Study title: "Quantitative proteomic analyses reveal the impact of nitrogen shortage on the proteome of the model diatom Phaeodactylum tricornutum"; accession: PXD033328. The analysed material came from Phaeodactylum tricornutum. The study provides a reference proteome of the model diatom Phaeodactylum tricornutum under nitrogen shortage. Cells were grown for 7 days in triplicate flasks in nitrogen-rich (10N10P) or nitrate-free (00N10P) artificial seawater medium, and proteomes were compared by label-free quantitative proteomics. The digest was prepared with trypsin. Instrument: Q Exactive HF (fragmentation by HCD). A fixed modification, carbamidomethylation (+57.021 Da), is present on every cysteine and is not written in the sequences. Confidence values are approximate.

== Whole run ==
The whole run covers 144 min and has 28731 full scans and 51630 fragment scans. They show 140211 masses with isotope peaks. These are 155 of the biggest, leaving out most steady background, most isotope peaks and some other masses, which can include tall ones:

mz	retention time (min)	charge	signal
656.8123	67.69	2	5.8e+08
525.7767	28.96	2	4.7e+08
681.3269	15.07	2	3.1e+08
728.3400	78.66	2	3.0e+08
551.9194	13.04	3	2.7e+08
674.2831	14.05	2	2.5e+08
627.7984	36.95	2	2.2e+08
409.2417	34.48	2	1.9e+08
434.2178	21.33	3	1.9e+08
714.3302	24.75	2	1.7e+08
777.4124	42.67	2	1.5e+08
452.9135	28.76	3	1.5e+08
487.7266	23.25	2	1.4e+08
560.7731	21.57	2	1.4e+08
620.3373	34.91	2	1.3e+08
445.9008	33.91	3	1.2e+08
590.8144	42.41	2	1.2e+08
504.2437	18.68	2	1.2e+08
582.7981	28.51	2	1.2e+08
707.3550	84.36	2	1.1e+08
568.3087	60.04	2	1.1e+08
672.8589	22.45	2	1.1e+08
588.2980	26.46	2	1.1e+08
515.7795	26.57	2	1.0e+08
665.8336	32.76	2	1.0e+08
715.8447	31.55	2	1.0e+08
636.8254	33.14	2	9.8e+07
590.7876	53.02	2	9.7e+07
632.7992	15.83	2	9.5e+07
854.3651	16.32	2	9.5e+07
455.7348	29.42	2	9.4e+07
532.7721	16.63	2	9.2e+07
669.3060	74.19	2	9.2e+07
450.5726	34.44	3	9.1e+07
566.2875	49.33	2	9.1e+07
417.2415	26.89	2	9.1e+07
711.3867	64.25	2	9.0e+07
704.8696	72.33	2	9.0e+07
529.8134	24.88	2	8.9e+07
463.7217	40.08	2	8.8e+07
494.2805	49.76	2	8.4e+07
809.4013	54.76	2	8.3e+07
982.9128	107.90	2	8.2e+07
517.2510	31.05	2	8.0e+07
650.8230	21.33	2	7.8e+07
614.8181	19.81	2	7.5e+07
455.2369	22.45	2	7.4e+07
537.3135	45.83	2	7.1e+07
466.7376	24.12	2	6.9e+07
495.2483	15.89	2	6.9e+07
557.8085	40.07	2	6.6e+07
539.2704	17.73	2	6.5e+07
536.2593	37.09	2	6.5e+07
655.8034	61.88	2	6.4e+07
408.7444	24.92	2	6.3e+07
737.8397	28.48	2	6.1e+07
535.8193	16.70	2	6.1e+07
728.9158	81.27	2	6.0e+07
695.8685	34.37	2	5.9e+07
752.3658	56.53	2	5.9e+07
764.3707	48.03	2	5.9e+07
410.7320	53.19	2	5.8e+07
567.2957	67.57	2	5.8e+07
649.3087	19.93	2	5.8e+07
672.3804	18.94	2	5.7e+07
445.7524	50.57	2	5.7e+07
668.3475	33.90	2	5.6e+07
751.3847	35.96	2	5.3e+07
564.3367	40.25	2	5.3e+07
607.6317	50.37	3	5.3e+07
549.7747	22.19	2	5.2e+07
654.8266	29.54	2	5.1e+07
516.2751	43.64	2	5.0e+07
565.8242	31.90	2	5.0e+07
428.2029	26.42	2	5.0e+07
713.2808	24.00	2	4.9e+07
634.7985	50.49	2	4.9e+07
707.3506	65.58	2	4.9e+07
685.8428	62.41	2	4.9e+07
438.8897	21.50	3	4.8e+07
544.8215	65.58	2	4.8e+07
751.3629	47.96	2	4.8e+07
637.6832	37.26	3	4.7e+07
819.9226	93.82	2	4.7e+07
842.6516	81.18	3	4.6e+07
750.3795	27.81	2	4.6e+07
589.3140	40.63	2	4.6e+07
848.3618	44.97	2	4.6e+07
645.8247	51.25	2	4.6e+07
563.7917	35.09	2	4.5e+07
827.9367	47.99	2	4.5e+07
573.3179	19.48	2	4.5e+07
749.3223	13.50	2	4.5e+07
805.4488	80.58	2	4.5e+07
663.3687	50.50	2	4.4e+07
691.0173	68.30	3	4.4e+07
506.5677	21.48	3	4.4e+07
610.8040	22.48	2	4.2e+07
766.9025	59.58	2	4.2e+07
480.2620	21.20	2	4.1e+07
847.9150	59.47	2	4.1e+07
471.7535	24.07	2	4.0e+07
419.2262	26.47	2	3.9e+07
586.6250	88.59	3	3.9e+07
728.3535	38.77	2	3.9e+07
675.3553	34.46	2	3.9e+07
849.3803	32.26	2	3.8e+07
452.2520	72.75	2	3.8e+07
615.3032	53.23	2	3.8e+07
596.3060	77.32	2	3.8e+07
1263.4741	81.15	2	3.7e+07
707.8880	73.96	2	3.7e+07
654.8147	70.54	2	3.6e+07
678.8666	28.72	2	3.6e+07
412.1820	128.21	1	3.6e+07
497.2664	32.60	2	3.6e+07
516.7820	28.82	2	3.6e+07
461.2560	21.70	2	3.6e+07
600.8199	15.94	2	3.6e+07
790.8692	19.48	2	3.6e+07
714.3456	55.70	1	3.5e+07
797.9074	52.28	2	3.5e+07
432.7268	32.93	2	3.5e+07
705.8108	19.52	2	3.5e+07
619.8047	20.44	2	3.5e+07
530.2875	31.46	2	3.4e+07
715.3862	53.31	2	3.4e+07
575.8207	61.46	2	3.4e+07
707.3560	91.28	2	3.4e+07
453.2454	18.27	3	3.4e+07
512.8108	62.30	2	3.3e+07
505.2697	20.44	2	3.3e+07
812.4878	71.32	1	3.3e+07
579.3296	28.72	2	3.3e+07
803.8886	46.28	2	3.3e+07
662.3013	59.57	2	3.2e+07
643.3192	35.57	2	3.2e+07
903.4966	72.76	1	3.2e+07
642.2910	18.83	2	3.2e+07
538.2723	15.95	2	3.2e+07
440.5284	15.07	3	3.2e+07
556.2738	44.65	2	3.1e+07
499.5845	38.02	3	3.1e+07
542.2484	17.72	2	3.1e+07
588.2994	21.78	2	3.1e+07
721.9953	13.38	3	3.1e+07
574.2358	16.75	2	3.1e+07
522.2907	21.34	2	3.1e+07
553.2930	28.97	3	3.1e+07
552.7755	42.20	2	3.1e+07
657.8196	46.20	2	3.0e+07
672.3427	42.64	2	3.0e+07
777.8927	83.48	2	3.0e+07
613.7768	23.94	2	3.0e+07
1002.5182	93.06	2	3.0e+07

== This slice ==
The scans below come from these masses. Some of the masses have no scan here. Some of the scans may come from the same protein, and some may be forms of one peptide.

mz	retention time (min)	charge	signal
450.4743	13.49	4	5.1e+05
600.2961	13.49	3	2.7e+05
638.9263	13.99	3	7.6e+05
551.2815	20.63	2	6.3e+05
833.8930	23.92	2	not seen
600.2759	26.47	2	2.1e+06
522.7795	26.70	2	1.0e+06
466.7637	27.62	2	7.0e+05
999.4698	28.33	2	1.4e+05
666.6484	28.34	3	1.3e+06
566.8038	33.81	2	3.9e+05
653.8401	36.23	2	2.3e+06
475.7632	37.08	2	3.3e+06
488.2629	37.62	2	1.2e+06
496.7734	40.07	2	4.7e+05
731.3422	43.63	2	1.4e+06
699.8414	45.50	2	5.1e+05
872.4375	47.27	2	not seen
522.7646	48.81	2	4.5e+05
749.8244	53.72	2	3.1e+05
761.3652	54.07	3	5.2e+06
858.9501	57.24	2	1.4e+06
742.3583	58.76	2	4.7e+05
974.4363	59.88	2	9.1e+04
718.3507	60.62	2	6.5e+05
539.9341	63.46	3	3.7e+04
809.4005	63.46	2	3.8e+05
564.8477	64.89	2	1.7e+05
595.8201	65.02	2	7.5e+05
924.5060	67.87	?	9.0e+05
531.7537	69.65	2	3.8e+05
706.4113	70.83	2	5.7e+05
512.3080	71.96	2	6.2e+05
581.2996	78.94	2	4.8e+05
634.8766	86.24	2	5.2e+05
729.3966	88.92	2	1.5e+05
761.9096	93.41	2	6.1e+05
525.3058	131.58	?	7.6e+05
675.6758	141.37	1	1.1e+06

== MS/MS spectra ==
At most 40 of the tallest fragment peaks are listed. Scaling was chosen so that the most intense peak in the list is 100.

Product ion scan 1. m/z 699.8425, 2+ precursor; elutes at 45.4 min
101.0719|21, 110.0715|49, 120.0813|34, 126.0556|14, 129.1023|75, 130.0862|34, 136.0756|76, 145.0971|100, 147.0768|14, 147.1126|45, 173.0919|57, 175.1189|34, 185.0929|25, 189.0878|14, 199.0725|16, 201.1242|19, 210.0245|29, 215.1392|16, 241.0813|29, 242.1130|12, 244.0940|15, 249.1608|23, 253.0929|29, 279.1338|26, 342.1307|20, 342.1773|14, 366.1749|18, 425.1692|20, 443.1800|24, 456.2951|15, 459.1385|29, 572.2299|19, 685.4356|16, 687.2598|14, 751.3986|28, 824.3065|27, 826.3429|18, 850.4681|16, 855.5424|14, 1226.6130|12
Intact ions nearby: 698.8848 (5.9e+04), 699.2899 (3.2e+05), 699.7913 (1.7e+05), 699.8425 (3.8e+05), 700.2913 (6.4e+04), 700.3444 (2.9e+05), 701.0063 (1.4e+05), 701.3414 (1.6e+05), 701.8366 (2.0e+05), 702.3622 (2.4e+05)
Ranked matches:
  TASSSDVTNEFLK - 90%
Annotated peaks: 147.1126 (y1); 751.3986 (y6); 850.4681 (y7); 173.0919 (b2); 129.1023 (y1-H2O); 130.0862 (y1-NH3); 242.1130 (b3-H2O); 145.0971 (a2); 120.0813 (imm F)

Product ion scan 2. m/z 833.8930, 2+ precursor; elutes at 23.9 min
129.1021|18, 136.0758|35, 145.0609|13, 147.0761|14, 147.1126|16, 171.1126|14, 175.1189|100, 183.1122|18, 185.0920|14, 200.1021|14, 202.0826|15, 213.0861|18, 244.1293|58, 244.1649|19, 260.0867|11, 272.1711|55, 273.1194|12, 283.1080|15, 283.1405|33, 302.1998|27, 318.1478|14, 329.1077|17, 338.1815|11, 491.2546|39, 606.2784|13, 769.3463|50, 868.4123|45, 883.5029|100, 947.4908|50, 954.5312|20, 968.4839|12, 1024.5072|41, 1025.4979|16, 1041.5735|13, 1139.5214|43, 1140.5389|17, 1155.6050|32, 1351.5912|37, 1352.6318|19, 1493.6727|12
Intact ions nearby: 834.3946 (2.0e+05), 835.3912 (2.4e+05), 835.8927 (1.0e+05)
Ranked matches: unassigned

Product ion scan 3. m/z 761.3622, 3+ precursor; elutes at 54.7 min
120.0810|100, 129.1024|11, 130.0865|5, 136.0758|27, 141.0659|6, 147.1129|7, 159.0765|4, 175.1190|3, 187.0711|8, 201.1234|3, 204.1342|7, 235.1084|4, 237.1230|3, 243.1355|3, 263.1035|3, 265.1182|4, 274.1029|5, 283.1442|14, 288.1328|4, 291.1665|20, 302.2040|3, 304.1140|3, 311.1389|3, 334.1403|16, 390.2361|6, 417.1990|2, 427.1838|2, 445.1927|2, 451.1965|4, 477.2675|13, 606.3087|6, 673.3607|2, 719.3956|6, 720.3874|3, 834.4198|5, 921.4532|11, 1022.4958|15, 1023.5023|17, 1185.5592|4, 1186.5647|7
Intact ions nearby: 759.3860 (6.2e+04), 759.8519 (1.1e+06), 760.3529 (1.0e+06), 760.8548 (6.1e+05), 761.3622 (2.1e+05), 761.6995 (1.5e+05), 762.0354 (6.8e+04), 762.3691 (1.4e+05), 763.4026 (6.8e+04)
Ranked matches: none found
Part of the spectrum fits: ADFYTSDLESVSGK (2+, m/z 759.85): 147.1129 (y1); 187.0711 (b2); 204.1342 (y2); 291.1665 (y3); 334.1403 (b3); 390.2361 (y4); 477.2675 (y5); 606.3087 (y6); 719.3956 (y7); 834.4198 (y8); 921.4532 (y9); 1022.4958 (y10); 1185.5592 (y11)

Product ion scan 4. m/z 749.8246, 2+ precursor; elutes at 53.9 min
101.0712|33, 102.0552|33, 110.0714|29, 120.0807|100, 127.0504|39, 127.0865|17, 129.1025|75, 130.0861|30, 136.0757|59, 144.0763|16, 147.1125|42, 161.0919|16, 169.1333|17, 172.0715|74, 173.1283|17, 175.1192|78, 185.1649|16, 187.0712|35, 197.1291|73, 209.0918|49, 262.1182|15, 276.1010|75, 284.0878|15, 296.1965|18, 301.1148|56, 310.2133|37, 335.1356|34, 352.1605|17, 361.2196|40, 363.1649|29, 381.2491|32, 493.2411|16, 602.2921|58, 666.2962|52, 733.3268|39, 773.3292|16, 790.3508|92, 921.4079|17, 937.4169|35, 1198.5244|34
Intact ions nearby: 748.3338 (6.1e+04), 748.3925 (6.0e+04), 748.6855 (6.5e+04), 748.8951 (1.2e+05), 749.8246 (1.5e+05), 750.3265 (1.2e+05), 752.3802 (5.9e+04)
Ranked matches:
  NGEFNFGPCDVSR - 99%
Annotated peaks: 175.1192 (y1); 361.2196 (y3); 733.3268 (y6); 790.3508 (y7); 937.4169 (y8); 1198.5244 (y10); 172.0715 (b2); 301.1148 (b3); 773.3292 (y7-NH3); 284.0878 (b3-NH3); 144.0763 (a2); 102.0552 (imm E); 120.0807 (imm F)

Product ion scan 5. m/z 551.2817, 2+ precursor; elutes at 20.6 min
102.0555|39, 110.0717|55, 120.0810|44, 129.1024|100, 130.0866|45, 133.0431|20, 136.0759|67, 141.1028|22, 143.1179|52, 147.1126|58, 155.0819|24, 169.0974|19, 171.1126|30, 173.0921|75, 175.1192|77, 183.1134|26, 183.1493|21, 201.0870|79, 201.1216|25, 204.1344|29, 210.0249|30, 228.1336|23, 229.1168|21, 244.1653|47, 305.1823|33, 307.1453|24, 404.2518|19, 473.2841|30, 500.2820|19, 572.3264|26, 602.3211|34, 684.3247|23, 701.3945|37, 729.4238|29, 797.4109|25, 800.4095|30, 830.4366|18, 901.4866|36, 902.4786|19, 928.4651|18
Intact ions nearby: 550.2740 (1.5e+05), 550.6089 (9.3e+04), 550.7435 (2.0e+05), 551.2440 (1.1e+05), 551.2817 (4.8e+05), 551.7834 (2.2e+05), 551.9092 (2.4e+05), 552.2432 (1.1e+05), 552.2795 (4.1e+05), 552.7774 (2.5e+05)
Ranked matches:
  AEAEVEALNR - 99%
Annotated peaks: 175.1192 (y1); 473.2841 (y4); 602.3211 (y5); 701.3945 (y6); 830.4366 (y7); 201.0870 (b2); 173.0921 (a2); 102.0555 (imm E)

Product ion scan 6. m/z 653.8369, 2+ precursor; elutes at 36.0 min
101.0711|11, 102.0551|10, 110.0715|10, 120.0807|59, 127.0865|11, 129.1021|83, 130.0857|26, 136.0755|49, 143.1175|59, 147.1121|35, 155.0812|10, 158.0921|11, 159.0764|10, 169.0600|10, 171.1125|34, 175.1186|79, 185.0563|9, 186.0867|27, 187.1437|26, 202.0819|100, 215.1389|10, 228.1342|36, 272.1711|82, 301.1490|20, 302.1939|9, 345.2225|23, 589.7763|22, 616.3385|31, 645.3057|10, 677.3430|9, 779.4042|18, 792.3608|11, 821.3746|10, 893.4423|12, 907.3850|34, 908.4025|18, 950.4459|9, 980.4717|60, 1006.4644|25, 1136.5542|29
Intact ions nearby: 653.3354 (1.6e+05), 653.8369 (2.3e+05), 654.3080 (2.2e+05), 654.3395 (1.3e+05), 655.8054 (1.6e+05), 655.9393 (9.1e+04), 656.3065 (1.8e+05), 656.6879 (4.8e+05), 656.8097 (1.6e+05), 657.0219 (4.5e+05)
Ranked matches:
  AVGVSNYGVDAVR - 90%
Annotated peaks: 175.1186 (y1); 345.2225 (y3); 616.3385 (y6); 779.4042 (y7); 893.4423 (y8); 980.4717 (y9); 1136.5542 (y11); 171.1125 (b2); 228.1342 (b3); 158.0921 (y1-NH3); 143.1175 (a2); 301.1490 (VSN internal); 136.0755 (imm Y)

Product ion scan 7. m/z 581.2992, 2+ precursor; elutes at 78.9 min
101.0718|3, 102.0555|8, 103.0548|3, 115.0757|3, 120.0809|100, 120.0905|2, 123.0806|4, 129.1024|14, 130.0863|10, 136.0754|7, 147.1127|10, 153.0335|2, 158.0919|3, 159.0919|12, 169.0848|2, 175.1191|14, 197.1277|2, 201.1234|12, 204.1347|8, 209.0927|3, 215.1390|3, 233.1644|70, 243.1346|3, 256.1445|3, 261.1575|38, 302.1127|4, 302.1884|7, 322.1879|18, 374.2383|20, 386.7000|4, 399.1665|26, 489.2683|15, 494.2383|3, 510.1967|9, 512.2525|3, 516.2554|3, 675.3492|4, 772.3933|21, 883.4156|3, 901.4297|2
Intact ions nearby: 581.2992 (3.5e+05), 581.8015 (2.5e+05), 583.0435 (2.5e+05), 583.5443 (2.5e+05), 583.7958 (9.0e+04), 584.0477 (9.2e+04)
Ranked matches:
  FLEPWDIGGK - 99%
Annotated peaks: 147.1127 (y1); 204.1347 (y2); 374.2383 (y4); 489.2683 (y5); 675.3492 (y6); 772.3933 (y7); 386.7000 (y7²⁺); 261.1575 (b2); 901.4297 (b7); 129.1024 (y1-H2O); 130.0863 (y1-NH3); 883.4156 (y8-H2O); 233.1644 (a2); 215.1390 (LE-CO internal); 243.1346 (LE internal); 302.1127 (WD internal); 399.1665 (PWD internal); 102.0555 (imm E); 120.0809 (imm F); 159.0919 (imm W)

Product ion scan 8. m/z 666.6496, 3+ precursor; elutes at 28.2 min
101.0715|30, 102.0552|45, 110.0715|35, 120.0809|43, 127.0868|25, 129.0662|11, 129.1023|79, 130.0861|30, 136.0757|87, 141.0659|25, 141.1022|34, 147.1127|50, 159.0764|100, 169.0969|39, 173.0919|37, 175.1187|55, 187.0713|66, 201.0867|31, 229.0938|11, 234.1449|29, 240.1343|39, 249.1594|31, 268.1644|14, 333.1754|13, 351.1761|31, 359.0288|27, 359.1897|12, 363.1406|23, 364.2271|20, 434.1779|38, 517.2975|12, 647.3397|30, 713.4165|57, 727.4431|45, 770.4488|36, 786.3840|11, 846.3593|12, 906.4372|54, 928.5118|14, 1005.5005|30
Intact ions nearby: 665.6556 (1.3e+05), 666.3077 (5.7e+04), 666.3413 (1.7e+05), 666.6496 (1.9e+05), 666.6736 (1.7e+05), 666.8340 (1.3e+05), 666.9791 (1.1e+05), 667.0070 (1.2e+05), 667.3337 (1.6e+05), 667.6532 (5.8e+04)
Ranked matches:
  DAENNVVNHVGVQCEVSK - 90%
Annotated peaks: 147.1127 (y1); 234.1449 (y2); 906.4372 (y8); 1005.5005 (y9); 187.0713 (b2); 129.1023 (y1-H2O); 130.0861 (y1-NH3); 159.0764 (a2); 351.1761 (VNH internal); 101.0715 (imm Q); 102.0552 (imm E); 110.0715 (imm H)

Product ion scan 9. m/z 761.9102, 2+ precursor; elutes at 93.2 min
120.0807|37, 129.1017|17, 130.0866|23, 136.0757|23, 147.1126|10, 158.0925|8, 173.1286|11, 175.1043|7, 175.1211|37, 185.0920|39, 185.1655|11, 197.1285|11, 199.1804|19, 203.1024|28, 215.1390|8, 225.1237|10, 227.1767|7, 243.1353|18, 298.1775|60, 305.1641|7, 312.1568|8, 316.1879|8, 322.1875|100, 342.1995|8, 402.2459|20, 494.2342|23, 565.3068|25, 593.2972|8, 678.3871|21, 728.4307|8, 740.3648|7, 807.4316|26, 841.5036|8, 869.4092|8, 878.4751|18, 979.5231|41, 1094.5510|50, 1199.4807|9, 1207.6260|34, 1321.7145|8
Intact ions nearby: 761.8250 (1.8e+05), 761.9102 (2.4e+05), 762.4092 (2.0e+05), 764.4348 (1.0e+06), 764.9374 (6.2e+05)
Ranked matches:
  TTLLDTAELYGLGR - 99%
Annotated peaks: 175.1211 (y1); 402.2459 (y4); 565.3068 (y5); 678.3871 (y6); 807.4316 (y7); 878.4751 (y8); 979.5231 (y9); 1094.5510 (y10); 1207.6260 (y11); 203.1024 (b2); 316.1879 (b3); 158.0925 (y1-NH3); 185.0920 (b2-H2O); 298.1775 (b3-H2O); 175.1043 (a2); 197.1285 (TL-H2O internal); 199.1804 (LL-CO internal); 215.1390 (TL internal); 225.1237 (EL-H2O internal); 227.1767 (LL internal); 243.1353 (EL internal); 342.1995 (LLD internal); 136.0757 (imm Y)

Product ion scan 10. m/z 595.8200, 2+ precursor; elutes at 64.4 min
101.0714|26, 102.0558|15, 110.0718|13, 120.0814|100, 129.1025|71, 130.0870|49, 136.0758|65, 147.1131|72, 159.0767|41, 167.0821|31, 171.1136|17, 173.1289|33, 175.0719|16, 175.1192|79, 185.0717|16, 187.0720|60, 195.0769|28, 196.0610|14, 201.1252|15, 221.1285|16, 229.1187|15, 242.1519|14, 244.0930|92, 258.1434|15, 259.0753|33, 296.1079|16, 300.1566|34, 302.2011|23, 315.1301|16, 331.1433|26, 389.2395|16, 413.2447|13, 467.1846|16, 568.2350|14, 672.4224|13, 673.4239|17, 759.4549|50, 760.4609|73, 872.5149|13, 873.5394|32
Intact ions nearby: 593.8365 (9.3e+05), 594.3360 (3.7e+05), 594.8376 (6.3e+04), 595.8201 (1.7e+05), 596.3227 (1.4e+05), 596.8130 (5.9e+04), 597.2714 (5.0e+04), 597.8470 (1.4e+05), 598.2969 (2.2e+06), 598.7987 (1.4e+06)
Ranked matches: not identified

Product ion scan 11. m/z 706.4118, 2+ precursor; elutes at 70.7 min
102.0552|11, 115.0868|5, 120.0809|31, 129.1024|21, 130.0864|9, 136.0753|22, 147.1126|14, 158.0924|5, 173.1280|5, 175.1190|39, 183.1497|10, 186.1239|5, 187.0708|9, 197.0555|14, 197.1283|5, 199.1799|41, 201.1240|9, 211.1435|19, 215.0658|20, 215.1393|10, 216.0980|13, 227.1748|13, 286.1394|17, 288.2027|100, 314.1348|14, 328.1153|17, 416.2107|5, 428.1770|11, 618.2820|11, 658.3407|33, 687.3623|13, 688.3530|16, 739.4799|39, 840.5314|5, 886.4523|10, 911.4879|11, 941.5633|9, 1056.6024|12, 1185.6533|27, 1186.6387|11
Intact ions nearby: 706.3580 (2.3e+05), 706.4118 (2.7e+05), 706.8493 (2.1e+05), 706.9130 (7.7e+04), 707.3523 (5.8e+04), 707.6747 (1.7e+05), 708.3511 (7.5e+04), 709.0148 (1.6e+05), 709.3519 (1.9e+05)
Ranked matches:
  LIEDTTPVALAIR - 99%
Annotated peaks: 175.1190 (y1); 288.2027 (y2); 739.4799 (y7); 840.5314 (y8); 1056.6024 (y10); 1185.6533 (y11); 227.1748 (b2); 158.0924 (y1-NH3); 199.1799 (a2); 197.1283 (PV internal); 102.0552 (imm E)

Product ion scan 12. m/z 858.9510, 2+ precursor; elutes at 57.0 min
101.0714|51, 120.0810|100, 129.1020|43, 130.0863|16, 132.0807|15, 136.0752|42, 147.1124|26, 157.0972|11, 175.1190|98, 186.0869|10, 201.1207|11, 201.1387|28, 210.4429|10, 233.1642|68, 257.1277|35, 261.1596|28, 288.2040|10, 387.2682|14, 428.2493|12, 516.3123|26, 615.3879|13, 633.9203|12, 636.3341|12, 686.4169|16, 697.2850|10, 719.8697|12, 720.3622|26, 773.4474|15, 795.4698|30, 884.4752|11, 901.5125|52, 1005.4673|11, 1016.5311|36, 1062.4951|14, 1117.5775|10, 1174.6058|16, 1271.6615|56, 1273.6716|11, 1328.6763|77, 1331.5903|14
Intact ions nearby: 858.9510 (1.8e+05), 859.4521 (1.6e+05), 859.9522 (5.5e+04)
Ranked matches:
  FLQGPGTDQSAVEVIR - 99%
Annotated peaks: 175.1190 (y1); 288.2040 (y2); 387.2682 (y3); 516.3123 (y4); 615.3879 (y5); 686.4169 (y6); 773.4474 (y7); 901.5125 (y8); 1016.5311 (y9); 1117.5775 (y10); 1174.6058 (y11); 1271.6615 (y12); 636.3341 (y12²⁺); 1328.6763 (y13); 261.1596 (b2); 884.4752 (y8-NH3); 719.8697 (y14-H2O²⁺); 720.3622 (y14-NH3²⁺); 233.1642 (a2); 186.0869 (QG internal); 101.0714 (imm Q); 120.0810 (imm F)

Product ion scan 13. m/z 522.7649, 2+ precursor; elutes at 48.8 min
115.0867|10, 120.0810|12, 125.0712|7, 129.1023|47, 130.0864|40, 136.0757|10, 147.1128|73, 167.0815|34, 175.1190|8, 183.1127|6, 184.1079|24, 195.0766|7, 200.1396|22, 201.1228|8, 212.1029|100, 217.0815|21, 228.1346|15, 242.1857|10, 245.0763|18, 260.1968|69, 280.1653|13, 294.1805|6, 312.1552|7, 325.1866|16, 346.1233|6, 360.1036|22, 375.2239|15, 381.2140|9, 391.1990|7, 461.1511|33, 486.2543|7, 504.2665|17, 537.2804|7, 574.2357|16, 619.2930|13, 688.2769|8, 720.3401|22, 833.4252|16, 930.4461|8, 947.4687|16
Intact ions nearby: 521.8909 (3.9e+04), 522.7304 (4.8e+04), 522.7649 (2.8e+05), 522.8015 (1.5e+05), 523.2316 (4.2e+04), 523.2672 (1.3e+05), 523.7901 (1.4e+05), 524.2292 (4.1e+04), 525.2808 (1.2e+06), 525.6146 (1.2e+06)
Ranked matches:
  SAGIDPDELK - 75%
Annotated peaks: 147.1128 (y1); 260.1968 (y2); 504.2665 (y4); 129.1023 (y1-H2O); 130.0864 (y1-NH3); 242.1857 (y2-H2O); 486.2543 (y4-H2O)

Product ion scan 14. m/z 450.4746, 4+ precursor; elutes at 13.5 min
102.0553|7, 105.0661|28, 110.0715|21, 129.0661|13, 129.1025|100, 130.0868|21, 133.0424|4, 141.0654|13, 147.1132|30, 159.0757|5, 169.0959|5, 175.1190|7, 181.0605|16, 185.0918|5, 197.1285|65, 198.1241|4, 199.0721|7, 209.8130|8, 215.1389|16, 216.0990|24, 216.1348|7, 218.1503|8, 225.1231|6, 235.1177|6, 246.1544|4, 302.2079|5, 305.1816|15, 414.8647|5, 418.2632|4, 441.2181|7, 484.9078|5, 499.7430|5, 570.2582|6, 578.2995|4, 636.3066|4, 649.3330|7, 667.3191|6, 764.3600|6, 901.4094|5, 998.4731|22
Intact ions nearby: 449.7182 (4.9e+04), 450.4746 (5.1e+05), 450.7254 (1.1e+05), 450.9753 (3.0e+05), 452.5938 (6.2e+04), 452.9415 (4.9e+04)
Ranked matches:
  ELSQAGSKPHDACLSAK - 99%
Annotated peaks: 147.1132 (y1); 218.1503 (y2); 305.1816 (y3); 418.2632 (y4); 578.2995 (y5); 649.3330 (y6); 764.3600 (y7); 901.4094 (y8); 998.4731 (y9); 499.7430 (y9²⁺); 129.1025 (y1-H2O); 130.0868 (y1-NH3); 225.1231 (b2-H2O); 441.2181 (b9-NH3²⁺); 102.0553 (a1); 215.1389 (a2); 216.0990 (AGS internal); 110.0715 (imm H); 133.0424 (imm C(cam))

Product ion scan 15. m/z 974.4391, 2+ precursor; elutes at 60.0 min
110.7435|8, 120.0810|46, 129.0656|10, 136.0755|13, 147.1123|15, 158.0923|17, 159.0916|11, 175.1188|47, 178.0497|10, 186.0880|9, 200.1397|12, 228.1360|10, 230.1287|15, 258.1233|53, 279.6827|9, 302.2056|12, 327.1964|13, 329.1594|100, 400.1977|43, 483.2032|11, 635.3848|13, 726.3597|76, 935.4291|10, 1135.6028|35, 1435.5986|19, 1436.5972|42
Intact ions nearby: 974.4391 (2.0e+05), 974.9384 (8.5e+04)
Ranked matches:
  AWAALPDSYSCPPCGAPK - 90%
Annotated peaks: 147.1123 (y1); 726.3597 (y7); 1435.5986 (y13); 258.1233 (b2); 329.1594 (b3); 400.1977 (b4); 230.1287 (a2); 129.0656 (GA internal); 483.2032 (PPCGA internal); 136.0755 (imm Y); 159.0916 (imm W)

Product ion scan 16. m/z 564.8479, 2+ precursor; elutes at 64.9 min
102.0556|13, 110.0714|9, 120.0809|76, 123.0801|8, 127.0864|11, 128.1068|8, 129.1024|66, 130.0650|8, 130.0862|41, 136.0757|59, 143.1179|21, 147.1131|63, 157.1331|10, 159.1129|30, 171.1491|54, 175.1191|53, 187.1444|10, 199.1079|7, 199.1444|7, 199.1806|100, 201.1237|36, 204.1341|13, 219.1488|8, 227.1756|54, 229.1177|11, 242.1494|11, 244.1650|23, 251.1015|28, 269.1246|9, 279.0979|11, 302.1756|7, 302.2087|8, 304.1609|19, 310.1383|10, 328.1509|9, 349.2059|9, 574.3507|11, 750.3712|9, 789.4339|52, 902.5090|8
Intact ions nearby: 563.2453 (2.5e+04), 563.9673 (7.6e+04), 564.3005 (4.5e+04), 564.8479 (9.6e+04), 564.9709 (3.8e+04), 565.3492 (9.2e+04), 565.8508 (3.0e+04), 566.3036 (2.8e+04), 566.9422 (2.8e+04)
Ranked matches:
  LIIPTELTTK - 90%
Annotated peaks: 147.1131 (y1); 349.2059 (y3); 789.4339 (y7); 902.5090 (y8); 227.1756 (b2); 129.1024 (y1-H2O); 130.0862 (y1-NH3); 199.1806 (a2); 310.1383 (PTE-H2O internal); 328.1509 (PTE internal); 102.0556 (imm E)

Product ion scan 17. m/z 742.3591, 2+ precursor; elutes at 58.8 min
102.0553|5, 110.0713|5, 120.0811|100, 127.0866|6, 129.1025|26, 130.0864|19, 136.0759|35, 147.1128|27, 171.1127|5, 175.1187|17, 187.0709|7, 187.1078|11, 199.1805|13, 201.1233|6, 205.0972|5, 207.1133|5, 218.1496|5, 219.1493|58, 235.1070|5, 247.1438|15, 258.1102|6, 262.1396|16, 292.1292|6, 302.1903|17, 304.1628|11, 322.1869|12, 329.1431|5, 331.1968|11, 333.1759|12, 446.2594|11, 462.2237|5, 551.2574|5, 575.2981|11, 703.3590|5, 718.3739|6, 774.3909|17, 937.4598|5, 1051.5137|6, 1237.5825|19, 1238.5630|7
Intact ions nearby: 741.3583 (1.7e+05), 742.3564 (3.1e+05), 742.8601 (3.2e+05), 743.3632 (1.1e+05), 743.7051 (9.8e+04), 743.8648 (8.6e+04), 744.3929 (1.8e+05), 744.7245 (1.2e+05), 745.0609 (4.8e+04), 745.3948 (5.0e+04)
Ranked matches:
  VFGENYAQELADK - 99%
Annotated peaks: 147.1128 (y1); 262.1396 (y2); 333.1759 (y3); 446.2594 (y4); 575.2981 (y5); 703.3590 (y6); 774.3909 (y7); 937.4598 (y8); 1051.5137 (y9); 1237.5825 (y11); 247.1438 (b2); 304.1628 (b3); 129.1025 (y1-H2O); 130.0864 (y1-NH3); 219.1493 (a2); 187.0709 (GE internal); 205.0972 (FG internal); 207.1133 (YA-CO internal); 235.1070 (YA internal); 258.1102 (QE internal); 329.1431 (AQE internal); 102.0553 (imm E); 120.0811 (imm F); 136.0759 (imm Y)

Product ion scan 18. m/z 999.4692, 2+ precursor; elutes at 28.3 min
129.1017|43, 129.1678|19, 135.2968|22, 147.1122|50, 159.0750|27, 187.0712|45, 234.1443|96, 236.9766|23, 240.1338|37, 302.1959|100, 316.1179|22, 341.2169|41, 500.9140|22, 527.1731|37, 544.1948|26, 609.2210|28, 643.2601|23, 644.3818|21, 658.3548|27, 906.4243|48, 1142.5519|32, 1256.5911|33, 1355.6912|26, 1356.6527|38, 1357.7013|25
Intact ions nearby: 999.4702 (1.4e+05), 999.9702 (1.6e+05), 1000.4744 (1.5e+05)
Same neutral mass as scan 8, at another charge and at about the same time. Recurring here: that scan's b2, y1, y2 and y8.
Ranked matches:
  DAENNVVNHVGVQCEVSK - 99%
Annotated peaks: 147.1122 (y1); 234.1443 (y2); 906.4243 (y8); 1142.5519 (y10); 1256.5911 (y11); 1355.6912 (y12); 187.0712 (b2); 316.1179 (b3); 544.1948 (b5); 643.2601 (b6); 129.1017 (y1-H2O); 527.1731 (b5-NH3); 159.0750 (a2)

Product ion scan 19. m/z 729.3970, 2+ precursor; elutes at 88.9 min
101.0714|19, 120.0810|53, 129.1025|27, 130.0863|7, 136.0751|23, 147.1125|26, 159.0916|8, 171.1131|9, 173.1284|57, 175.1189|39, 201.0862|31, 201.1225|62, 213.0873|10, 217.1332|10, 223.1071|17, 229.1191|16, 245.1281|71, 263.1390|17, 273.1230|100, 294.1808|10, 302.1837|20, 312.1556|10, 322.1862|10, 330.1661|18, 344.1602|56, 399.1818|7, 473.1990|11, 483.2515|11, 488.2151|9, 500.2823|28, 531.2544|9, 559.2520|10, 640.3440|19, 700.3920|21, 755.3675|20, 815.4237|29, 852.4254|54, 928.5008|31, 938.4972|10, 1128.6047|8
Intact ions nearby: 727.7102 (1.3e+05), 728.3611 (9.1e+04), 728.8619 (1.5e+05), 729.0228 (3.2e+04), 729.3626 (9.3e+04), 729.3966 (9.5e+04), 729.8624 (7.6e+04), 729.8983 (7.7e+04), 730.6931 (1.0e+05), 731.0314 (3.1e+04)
Ranked matches:
  SIESLLDTVPVER - 99%
Annotated peaks: 175.1189 (y1); 500.2823 (y4); 700.3920 (y6); 815.4237 (y7); 928.5008 (y8); 1128.6047 (y10); 201.1225 (b2); 330.1661 (b3); 483.2515 (y4-NH3); 312.1556 (b3-H2O); 399.1818 (b4-H2O); 173.1284 (a2)

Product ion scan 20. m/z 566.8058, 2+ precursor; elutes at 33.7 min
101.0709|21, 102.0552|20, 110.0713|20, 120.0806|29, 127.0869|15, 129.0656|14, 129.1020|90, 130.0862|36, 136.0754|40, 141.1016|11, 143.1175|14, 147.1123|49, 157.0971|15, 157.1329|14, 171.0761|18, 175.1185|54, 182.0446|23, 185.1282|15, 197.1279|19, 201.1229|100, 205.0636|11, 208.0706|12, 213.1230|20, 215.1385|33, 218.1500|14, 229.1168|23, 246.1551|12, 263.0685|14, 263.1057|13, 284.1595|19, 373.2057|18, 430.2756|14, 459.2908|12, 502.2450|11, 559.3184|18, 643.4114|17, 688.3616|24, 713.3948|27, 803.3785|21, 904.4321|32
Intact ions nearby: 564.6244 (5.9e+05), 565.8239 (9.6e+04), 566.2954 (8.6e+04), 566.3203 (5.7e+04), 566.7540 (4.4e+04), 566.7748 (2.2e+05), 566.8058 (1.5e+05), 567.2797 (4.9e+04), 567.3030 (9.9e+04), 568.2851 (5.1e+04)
Ranked matches:
  DM(ox)QVAILQAK - 99%
Annotated peaks: 147.1123 (y1); 218.1500 (y2); 459.2908 (y4); 643.4114 (y6); 263.0685 (b2); 129.1020 (y1-H2O); 130.0862 (y1-NH3); 201.1229 (y2-NH3); 101.0709 (imm Q)

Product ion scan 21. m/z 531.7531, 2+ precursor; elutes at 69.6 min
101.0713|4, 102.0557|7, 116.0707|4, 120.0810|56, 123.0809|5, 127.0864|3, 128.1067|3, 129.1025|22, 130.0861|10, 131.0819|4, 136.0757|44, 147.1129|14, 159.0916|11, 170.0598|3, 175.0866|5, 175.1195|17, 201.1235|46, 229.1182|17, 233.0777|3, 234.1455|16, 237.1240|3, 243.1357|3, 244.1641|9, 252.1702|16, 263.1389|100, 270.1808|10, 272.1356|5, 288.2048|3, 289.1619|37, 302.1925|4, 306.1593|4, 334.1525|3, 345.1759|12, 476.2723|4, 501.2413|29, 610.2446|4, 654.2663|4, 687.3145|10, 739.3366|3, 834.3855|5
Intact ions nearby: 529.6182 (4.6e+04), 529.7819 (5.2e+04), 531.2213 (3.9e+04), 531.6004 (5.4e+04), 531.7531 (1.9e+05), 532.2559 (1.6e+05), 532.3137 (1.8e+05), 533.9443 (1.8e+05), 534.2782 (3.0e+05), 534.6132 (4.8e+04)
Ranked matches:
  DLFWPDNR - 98%
Annotated peaks: 175.1195 (y1); 289.1619 (y2); 501.2413 (y4); 687.3145 (y5); 834.3855 (y6); 229.1182 (b2); 272.1356 (y2-NH3); 201.1235 (a2); 306.1593 (FW-CO internal); 334.1525 (FW internal); 120.0810 (imm F); 159.0916 (imm W)

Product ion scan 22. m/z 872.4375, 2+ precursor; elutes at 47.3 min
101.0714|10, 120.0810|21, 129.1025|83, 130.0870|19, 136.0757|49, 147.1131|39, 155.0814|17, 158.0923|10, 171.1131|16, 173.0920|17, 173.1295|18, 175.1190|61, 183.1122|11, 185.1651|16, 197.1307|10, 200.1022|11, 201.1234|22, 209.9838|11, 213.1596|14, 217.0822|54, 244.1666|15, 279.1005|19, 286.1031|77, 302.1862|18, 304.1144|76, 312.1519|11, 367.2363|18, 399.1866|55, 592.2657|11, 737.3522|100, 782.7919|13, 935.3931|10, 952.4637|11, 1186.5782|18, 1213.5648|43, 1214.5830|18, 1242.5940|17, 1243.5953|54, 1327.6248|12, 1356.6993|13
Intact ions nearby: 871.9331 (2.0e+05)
Ranked matches:
  SESLIGGFSKPYDQSK picked at isotope +1 - 75%
Annotated peaks: 147.1131 (y1); 737.3522 (y6); 952.4637 (y8); 1213.5648 (y11); 217.0822 (b2); 304.1144 (b3); 129.1025 (y1-H2O); 130.0870 (y1-NH3); 286.1031 (b3-H2O); 399.1866 (b4-H2O); 171.1131 (IG internal); 173.1295 (SL-CO internal); 183.1122 (SL-H2O internal); 201.1234 (SL internal); 279.1005 (YD internal); 101.0714 (imm Q); 120.0810 (imm F); 136.0757 (imm Y)

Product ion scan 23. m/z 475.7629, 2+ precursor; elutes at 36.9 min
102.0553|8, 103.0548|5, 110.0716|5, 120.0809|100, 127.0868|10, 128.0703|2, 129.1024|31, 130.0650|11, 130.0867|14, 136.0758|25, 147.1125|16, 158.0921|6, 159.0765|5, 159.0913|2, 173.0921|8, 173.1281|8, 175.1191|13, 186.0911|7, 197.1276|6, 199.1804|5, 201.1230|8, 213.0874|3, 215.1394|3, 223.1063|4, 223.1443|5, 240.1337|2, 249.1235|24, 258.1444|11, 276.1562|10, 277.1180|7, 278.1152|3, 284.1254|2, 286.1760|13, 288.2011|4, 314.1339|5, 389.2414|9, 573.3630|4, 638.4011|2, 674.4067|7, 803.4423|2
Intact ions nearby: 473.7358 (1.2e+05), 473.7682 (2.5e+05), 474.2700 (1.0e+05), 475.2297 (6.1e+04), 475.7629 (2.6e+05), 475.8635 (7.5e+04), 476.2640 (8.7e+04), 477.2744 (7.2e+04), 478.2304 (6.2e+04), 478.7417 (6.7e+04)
Ranked matches:
  FETALIEK - 99%
Annotated peaks: 147.1125 (y1); 276.1562 (y2); 389.2414 (y3); 573.3630 (y5); 674.4067 (y6); 803.4423 (y7); 277.1180 (b2); 129.1024 (y1-H2O); 130.0867 (y1-NH3); 258.1444 (y2-H2O); 249.1235 (a2); 173.0921 (TA internal); 286.1760 (TAL internal); 102.0553 (imm E); 120.0809 (imm F)

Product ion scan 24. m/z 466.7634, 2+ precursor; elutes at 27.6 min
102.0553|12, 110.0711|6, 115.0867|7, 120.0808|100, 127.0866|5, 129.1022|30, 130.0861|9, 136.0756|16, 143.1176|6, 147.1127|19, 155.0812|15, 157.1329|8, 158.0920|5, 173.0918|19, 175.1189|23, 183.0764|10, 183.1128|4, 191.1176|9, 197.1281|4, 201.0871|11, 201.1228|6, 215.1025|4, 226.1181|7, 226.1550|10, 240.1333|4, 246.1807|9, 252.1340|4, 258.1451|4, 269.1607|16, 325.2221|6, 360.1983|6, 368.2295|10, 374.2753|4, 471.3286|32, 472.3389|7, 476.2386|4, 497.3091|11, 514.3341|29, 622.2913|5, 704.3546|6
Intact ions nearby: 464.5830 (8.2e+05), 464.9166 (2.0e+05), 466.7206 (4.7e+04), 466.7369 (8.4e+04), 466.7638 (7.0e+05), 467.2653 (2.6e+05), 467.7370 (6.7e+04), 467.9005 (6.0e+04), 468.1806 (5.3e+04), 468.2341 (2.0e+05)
Ranked matches:
  EAAFPK(carb)VK - 80%
Annotated peaks: 147.1127 (y1); 246.1807 (y2); 514.3341 (y4); 201.0871 (b2); 129.1022 (y1-H2O); 130.0861 (y1-NH3); 497.3091 (y4-NH3); 183.0764 (b2-H2O); 102.0553 (a1); 173.0918 (a2); 269.1607 (PK(carb) internal); 368.2295 (PK(carb)V internal); 120.0808 (imm F)

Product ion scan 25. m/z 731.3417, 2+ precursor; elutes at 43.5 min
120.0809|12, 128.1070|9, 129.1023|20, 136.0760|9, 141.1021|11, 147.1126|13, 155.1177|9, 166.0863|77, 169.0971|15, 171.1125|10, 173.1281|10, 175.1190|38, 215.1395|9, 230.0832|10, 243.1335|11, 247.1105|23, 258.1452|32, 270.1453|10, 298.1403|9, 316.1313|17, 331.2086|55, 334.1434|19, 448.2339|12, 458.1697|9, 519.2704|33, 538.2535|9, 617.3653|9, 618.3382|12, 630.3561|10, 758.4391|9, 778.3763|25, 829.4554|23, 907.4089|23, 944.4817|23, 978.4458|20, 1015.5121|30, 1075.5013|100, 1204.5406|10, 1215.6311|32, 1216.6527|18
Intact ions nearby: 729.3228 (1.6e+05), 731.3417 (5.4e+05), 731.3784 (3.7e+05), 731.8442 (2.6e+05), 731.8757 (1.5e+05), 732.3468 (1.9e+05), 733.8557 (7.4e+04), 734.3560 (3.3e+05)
Ranked matches:
  SGIEPAECVALCR - 99%
Annotated peaks: 175.1190 (y1); 448.2339 (y3); 519.2704 (y4); 618.3382 (y5); 778.3763 (y6); 907.4089 (y7); 978.4458 (y8); 1075.5013 (y9); 538.2535 (y9²⁺); 1204.5406 (y10); 258.1452 (b3); 298.1403 (EPA internal); 458.1697 (PAEC internal)

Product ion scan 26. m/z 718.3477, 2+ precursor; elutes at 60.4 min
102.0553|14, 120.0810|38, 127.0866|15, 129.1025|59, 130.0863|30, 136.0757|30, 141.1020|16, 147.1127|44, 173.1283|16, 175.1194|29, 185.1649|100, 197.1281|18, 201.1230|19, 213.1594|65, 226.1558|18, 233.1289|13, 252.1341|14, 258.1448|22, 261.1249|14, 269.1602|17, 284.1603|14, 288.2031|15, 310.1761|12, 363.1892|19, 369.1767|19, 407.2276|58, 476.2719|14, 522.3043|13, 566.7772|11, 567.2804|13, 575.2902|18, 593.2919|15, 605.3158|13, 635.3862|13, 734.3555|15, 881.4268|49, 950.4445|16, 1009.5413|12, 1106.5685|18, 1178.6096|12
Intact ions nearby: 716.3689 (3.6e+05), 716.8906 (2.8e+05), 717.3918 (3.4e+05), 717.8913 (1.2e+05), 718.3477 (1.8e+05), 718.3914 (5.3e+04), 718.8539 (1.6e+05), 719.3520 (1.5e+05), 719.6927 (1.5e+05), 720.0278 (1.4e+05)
Ranked matches:
  N(deam)GLTVEIDGEPYK - 80%
Annotated peaks: 147.1127 (y1); 310.1761 (y2); 407.2276 (y3); 593.2919 (y5); 950.4445 (y8); 129.1025 (y1-H2O); 130.0863 (y1-NH3); 566.7772 (y10-H2O²⁺); 369.1767 (b4-H2O); 258.1448 (a3); 102.0553 (imm E); 136.0757 (imm Y); 567.2804 (y10-H2O²⁺ isotope)

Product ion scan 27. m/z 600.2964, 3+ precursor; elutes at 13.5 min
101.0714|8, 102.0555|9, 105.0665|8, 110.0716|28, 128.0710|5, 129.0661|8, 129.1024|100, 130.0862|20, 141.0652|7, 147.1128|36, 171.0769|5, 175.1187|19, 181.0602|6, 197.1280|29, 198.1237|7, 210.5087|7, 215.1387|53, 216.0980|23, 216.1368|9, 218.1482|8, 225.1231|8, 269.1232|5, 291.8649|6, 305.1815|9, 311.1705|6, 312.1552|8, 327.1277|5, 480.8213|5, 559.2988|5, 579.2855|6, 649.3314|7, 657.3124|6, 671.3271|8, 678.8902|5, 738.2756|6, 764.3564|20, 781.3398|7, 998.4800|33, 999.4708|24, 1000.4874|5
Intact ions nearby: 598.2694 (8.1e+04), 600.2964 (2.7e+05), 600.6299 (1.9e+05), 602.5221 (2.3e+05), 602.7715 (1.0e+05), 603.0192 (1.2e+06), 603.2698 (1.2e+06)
Same neutral mass as scan 14, in a different charge state and at about the same time. Shared peaks include scan 14's y1, y2, y3, y6, y7 and y9.
Ranked matches:
  ELSQAGSKPHDACLSAK - 90%
Annotated peaks: 147.1128 (y1); 218.1482 (y2); 305.1815 (y3); 649.3314 (y6); 764.3564 (y7); 998.4800 (y9); 671.3271 (y13²⁺); 129.1024 (y1-H2O); 130.0862 (y1-NH3); 225.1231 (b2-H2O); 312.1552 (b3-H2O); 102.0555 (a1); 215.1387 (a2); 129.0661 (AG internal); 216.0980 (SQ internal); 101.0714 (imm Q); 110.0716 (imm H)

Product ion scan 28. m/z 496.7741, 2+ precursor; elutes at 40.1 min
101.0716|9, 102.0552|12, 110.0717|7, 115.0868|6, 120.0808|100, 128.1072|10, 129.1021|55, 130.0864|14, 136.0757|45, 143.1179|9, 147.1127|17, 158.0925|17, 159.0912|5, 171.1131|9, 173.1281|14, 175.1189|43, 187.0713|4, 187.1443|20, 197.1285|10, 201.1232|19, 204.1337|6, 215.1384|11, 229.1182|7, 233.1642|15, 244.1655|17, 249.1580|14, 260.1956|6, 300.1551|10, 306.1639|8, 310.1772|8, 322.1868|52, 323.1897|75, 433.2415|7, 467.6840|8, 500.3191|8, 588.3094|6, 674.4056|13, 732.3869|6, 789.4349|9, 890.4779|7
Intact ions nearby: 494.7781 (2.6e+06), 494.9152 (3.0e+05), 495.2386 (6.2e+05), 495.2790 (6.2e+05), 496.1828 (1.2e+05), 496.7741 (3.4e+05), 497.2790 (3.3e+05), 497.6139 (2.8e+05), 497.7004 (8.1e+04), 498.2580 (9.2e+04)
Ranked matches:
  IFDALSQAK - 90%
Annotated peaks: 147.1127 (y1); 433.2415 (y4); 732.3869 (y7); 129.1021 (y1-H2O); 130.0864 (y1-NH3); 201.1232 (y2-NH3); 233.1642 (a2); 300.1551 (DAL internal); 101.0716 (imm Q); 120.0808 (imm F)

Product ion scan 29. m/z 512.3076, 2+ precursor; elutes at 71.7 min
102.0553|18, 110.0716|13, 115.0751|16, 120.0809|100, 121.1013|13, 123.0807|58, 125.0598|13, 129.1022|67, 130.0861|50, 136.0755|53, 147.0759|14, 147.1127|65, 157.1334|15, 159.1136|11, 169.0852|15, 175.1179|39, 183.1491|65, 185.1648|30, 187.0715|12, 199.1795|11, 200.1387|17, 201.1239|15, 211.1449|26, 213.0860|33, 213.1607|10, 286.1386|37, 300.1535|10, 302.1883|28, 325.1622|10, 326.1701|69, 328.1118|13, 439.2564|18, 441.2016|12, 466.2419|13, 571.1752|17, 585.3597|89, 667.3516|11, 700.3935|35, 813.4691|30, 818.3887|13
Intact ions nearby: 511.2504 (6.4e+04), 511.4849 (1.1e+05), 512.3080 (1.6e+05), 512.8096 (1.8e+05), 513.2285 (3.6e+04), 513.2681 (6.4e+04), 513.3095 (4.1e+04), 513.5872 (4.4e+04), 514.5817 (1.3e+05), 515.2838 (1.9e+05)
Ranked matches:
  LPLDPDLLK - 98%
Annotated peaks: 147.1127 (y1); 585.3597 (y5); 700.3935 (y6); 813.4691 (y7); 211.1449 (b2); 439.2564 (b4); 129.1022 (y1-H2O); 130.0861 (y1-NH3); 183.1491 (a2); 326.1701 (PLD internal); 328.1118 (DPD internal); 441.2016 (LDPD internal)

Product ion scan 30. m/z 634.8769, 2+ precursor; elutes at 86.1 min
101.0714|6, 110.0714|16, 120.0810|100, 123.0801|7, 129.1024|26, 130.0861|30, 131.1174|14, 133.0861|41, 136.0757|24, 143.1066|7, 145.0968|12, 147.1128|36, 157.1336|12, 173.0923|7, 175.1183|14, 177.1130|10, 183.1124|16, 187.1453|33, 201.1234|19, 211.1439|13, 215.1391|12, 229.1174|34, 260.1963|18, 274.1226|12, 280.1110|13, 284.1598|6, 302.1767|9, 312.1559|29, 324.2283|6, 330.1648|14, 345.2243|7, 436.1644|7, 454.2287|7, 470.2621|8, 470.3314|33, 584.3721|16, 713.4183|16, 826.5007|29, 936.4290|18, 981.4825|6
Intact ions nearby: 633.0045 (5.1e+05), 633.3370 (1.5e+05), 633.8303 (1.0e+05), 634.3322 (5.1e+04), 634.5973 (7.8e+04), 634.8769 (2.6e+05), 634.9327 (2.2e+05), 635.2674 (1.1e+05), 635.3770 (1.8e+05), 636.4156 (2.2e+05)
Ranked matches:
  LDTLLENPLLK - 99%
Annotated peaks: 147.1128 (y1); 260.1963 (y2); 470.3314 (y4); 584.3721 (y5); 713.4183 (y6); 826.5007 (y7); 229.1174 (b2); 330.1648 (b3); 129.1024 (y1-H2O); 130.0861 (y1-NH3); 312.1559 (b3-H2O); 201.1234 (a2); 324.2283 (PLL internal); 454.2287 (LENP internal); 470.2621 (LLEN internal)

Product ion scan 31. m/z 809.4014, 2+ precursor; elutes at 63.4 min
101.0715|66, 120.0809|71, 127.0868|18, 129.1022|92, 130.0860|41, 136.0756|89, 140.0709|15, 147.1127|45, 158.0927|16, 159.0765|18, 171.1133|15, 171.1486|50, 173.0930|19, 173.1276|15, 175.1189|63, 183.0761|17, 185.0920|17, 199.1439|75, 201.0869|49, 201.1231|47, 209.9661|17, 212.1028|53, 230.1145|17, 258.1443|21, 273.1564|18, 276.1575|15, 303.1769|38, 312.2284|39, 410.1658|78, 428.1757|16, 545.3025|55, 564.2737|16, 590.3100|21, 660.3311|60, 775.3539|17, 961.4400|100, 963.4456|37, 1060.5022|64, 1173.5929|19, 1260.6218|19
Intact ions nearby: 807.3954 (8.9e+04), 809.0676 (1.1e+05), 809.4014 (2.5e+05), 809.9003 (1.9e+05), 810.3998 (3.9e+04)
Ranked matches:
  QTQSLVWDDIEQR - 90%
Annotated peaks: 175.1189 (y1); 303.1769 (y2); 545.3025 (y4); 660.3311 (y5); 775.3539 (y6); 961.4400 (y7); 1060.5022 (y8); 1173.5929 (y9); 1260.6218 (y10); 230.1145 (b2); 158.0927 (y1-NH3); 212.1028 (b2-H2O); 428.1757 (b4-NH3); 101.0715 (a1)

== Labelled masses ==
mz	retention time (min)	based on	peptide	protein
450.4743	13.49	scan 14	ELSQAGSKPHDACLSAK	Uncharacterized protein (A0A8J9X449)
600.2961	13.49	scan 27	ELSQAGSKPHDACLSAK	Uncharacterized protein (A0A8J9X449)
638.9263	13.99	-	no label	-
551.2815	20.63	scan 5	AEAEVEALNR	Cytosolic Fe-S cluster assembly factor NUBP1 homolog (A0A8J9X8T3)
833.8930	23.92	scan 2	no label	-
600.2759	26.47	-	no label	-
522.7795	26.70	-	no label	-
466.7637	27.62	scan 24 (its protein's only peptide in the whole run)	EAAFPK(carb)VK (uncertain)	60S ribosomal protein L35 (A0A8J9SYQ6), if the peptide is right (rests on one peptide)
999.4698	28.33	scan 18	DAENNVVNHVGVQCEVSK	PAS domain-containing protein (A0A8J9TH90)
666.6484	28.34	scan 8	DAENNVVNHVGVQCEVSK	PAS domain-containing protein (A0A8J9TH90)
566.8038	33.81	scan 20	DM(ox)QVAILQAK	Translin (A0A8J9T4E7)
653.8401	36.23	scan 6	AVGVSNYGVDAVR	NADP-dependent oxidoreductase domain-containing protein (B7GBV3)
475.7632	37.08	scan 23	FETALIEK	Translation elongation factor KOW-like domain-containing protein (A0A8J9X6R6)
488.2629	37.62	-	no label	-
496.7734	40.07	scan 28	IFDALSQAK	J domain-containing protein (B7FQR3)
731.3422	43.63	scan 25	SGIEPAECVALCR	Alanine racemase N-terminal domain-containing protein (A0A8J9T0F7)
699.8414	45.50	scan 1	TASSSDVTNEFLK	Uncharacterized protein (A0A8J9X449)
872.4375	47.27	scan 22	SESLIGGFSKPYDQSK picked at isotope +1 (uncertain)	NADP-dependent oxidoreductase domain-containing protein (B7GBV3), if the peptide is right
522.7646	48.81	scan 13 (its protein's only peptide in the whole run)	SAGIDPDELK (uncertain)	Calcium load-activated calcium channel (A0A8J9X3X5), if the peptide is right (rests on one peptide)
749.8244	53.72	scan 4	NGEFNFGPCDVSR	Uncharacterized protein (B7G9V4)
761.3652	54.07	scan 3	no label	-
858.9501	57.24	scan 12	FLQGPGTDQSAVEVIR	PAS domain-containing protein (A0A8J9TH90)
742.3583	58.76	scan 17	VFGENYAQELADK	Alanine racemase N-terminal domain-containing protein (A0A8J9T0F7)
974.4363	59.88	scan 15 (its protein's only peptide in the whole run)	AWAALPDSYSCPPCGAPK	Rubredoxin-like domain-containing protein (A0A8J9SG02) (rests on one peptide)
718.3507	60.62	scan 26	N(deam)GLTVEIDGEPYK (uncertain)	Translation elongation factor KOW-like domain-containing protein (A0A8J9X6R6), if the peptide is right
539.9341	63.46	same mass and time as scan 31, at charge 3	QTQSLVWDDIEQR	J domain-containing protein (B7FQR3)
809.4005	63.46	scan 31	QTQSLVWDDIEQR	J domain-containing protein (B7FQR3)
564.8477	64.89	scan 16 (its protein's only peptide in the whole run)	LIIPTELTTK	Uncharacterized protein (B7G940) (rests on one peptide)
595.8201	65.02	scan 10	no label	-
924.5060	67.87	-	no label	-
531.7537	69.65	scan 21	DLFWPDNR	Uncharacterized protein (B7G9V4)
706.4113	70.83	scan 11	LIEDTTPVALAIR	Uncharacterized protein (A0A8J9X449)
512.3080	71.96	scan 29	LPLDPDLLK	Cytosolic Fe-S cluster assembly factor NUBP1 homolog (A0A8J9X8T3)
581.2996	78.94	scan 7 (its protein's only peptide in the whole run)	FLEPWDIGGK	Large ribosomal subunit protein uL4m (A0A8J9SYT8) (rests on one peptide)
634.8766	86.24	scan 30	LDTLLENPLLK	Translin (A0A8J9T4E7)
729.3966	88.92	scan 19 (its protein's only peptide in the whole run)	SIESLLDTVPVER	Autophagy-related protein 11 C-terminal domain-containing protein (B5Y5S6) (rests on one peptide)
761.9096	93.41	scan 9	TTLLDTAELYGLGR	NADP-dependent oxidoreductase domain-containing protein (B7GBV3)
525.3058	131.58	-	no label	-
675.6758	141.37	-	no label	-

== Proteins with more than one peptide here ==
- Scans 1, 11, 14 and 27: 3 peptides of Uncharacterized protein (PTTT1_LOCUS9809, A0A8J9X449). These scans cover residues 70-82, 350-362 and 379-395 of its 452 residues.
- Scans 4 and 21: 2 peptides of Uncharacterized protein (PHATRDRAFT_49218, B7G9V4). These scans cover residues 78-90 and 109-116 of its 165 residues.
- Scans 5 and 29: 2 peptides of Cytosolic Fe-S cluster assembly factor NUBP1 homolog (PTTT1_LOCUS53760, A0A8J9X8T3). These scans cover residues 57-66 and 322-330 of its 368 residues.
- Scans 6 and 9: 2 peptides of NADP-dependent oxidoreductase domain-containing protein (PHATRDRAFT_49777, B7GBV3). These scans cover residues 135-148 and 229-241 of its 418 residues. Scan 22 may belong here too.
- Scans 8, 12 and 18: 2 peptides of PAS domain-containing protein (PTTT1_LOCUS11908, A0A8J9TH90). These scans cover residues 48-63 and 97-114 of its 142 residues.
- Scans 17 and 25: 2 peptides of Alanine racemase N-terminal domain-containing protein (PTTT1_LOCUS34005, A0A8J9T0F7). These scans cover residues 60-72 and 158-170 of its 250 residues.
- Scans 20 and 30: 2 peptides of Translin (PTTT1_LOCUS44664, A0A8J9T4E7). These scans cover residues 84-93 and 109-119 of its 493 residues.
- Scans 28 and 31: 2 peptides of J domain-containing protein (PHATRDRAFT_43133, B7FQR3). These scans cover residues 284-296 and 464-472 of its 479 residues.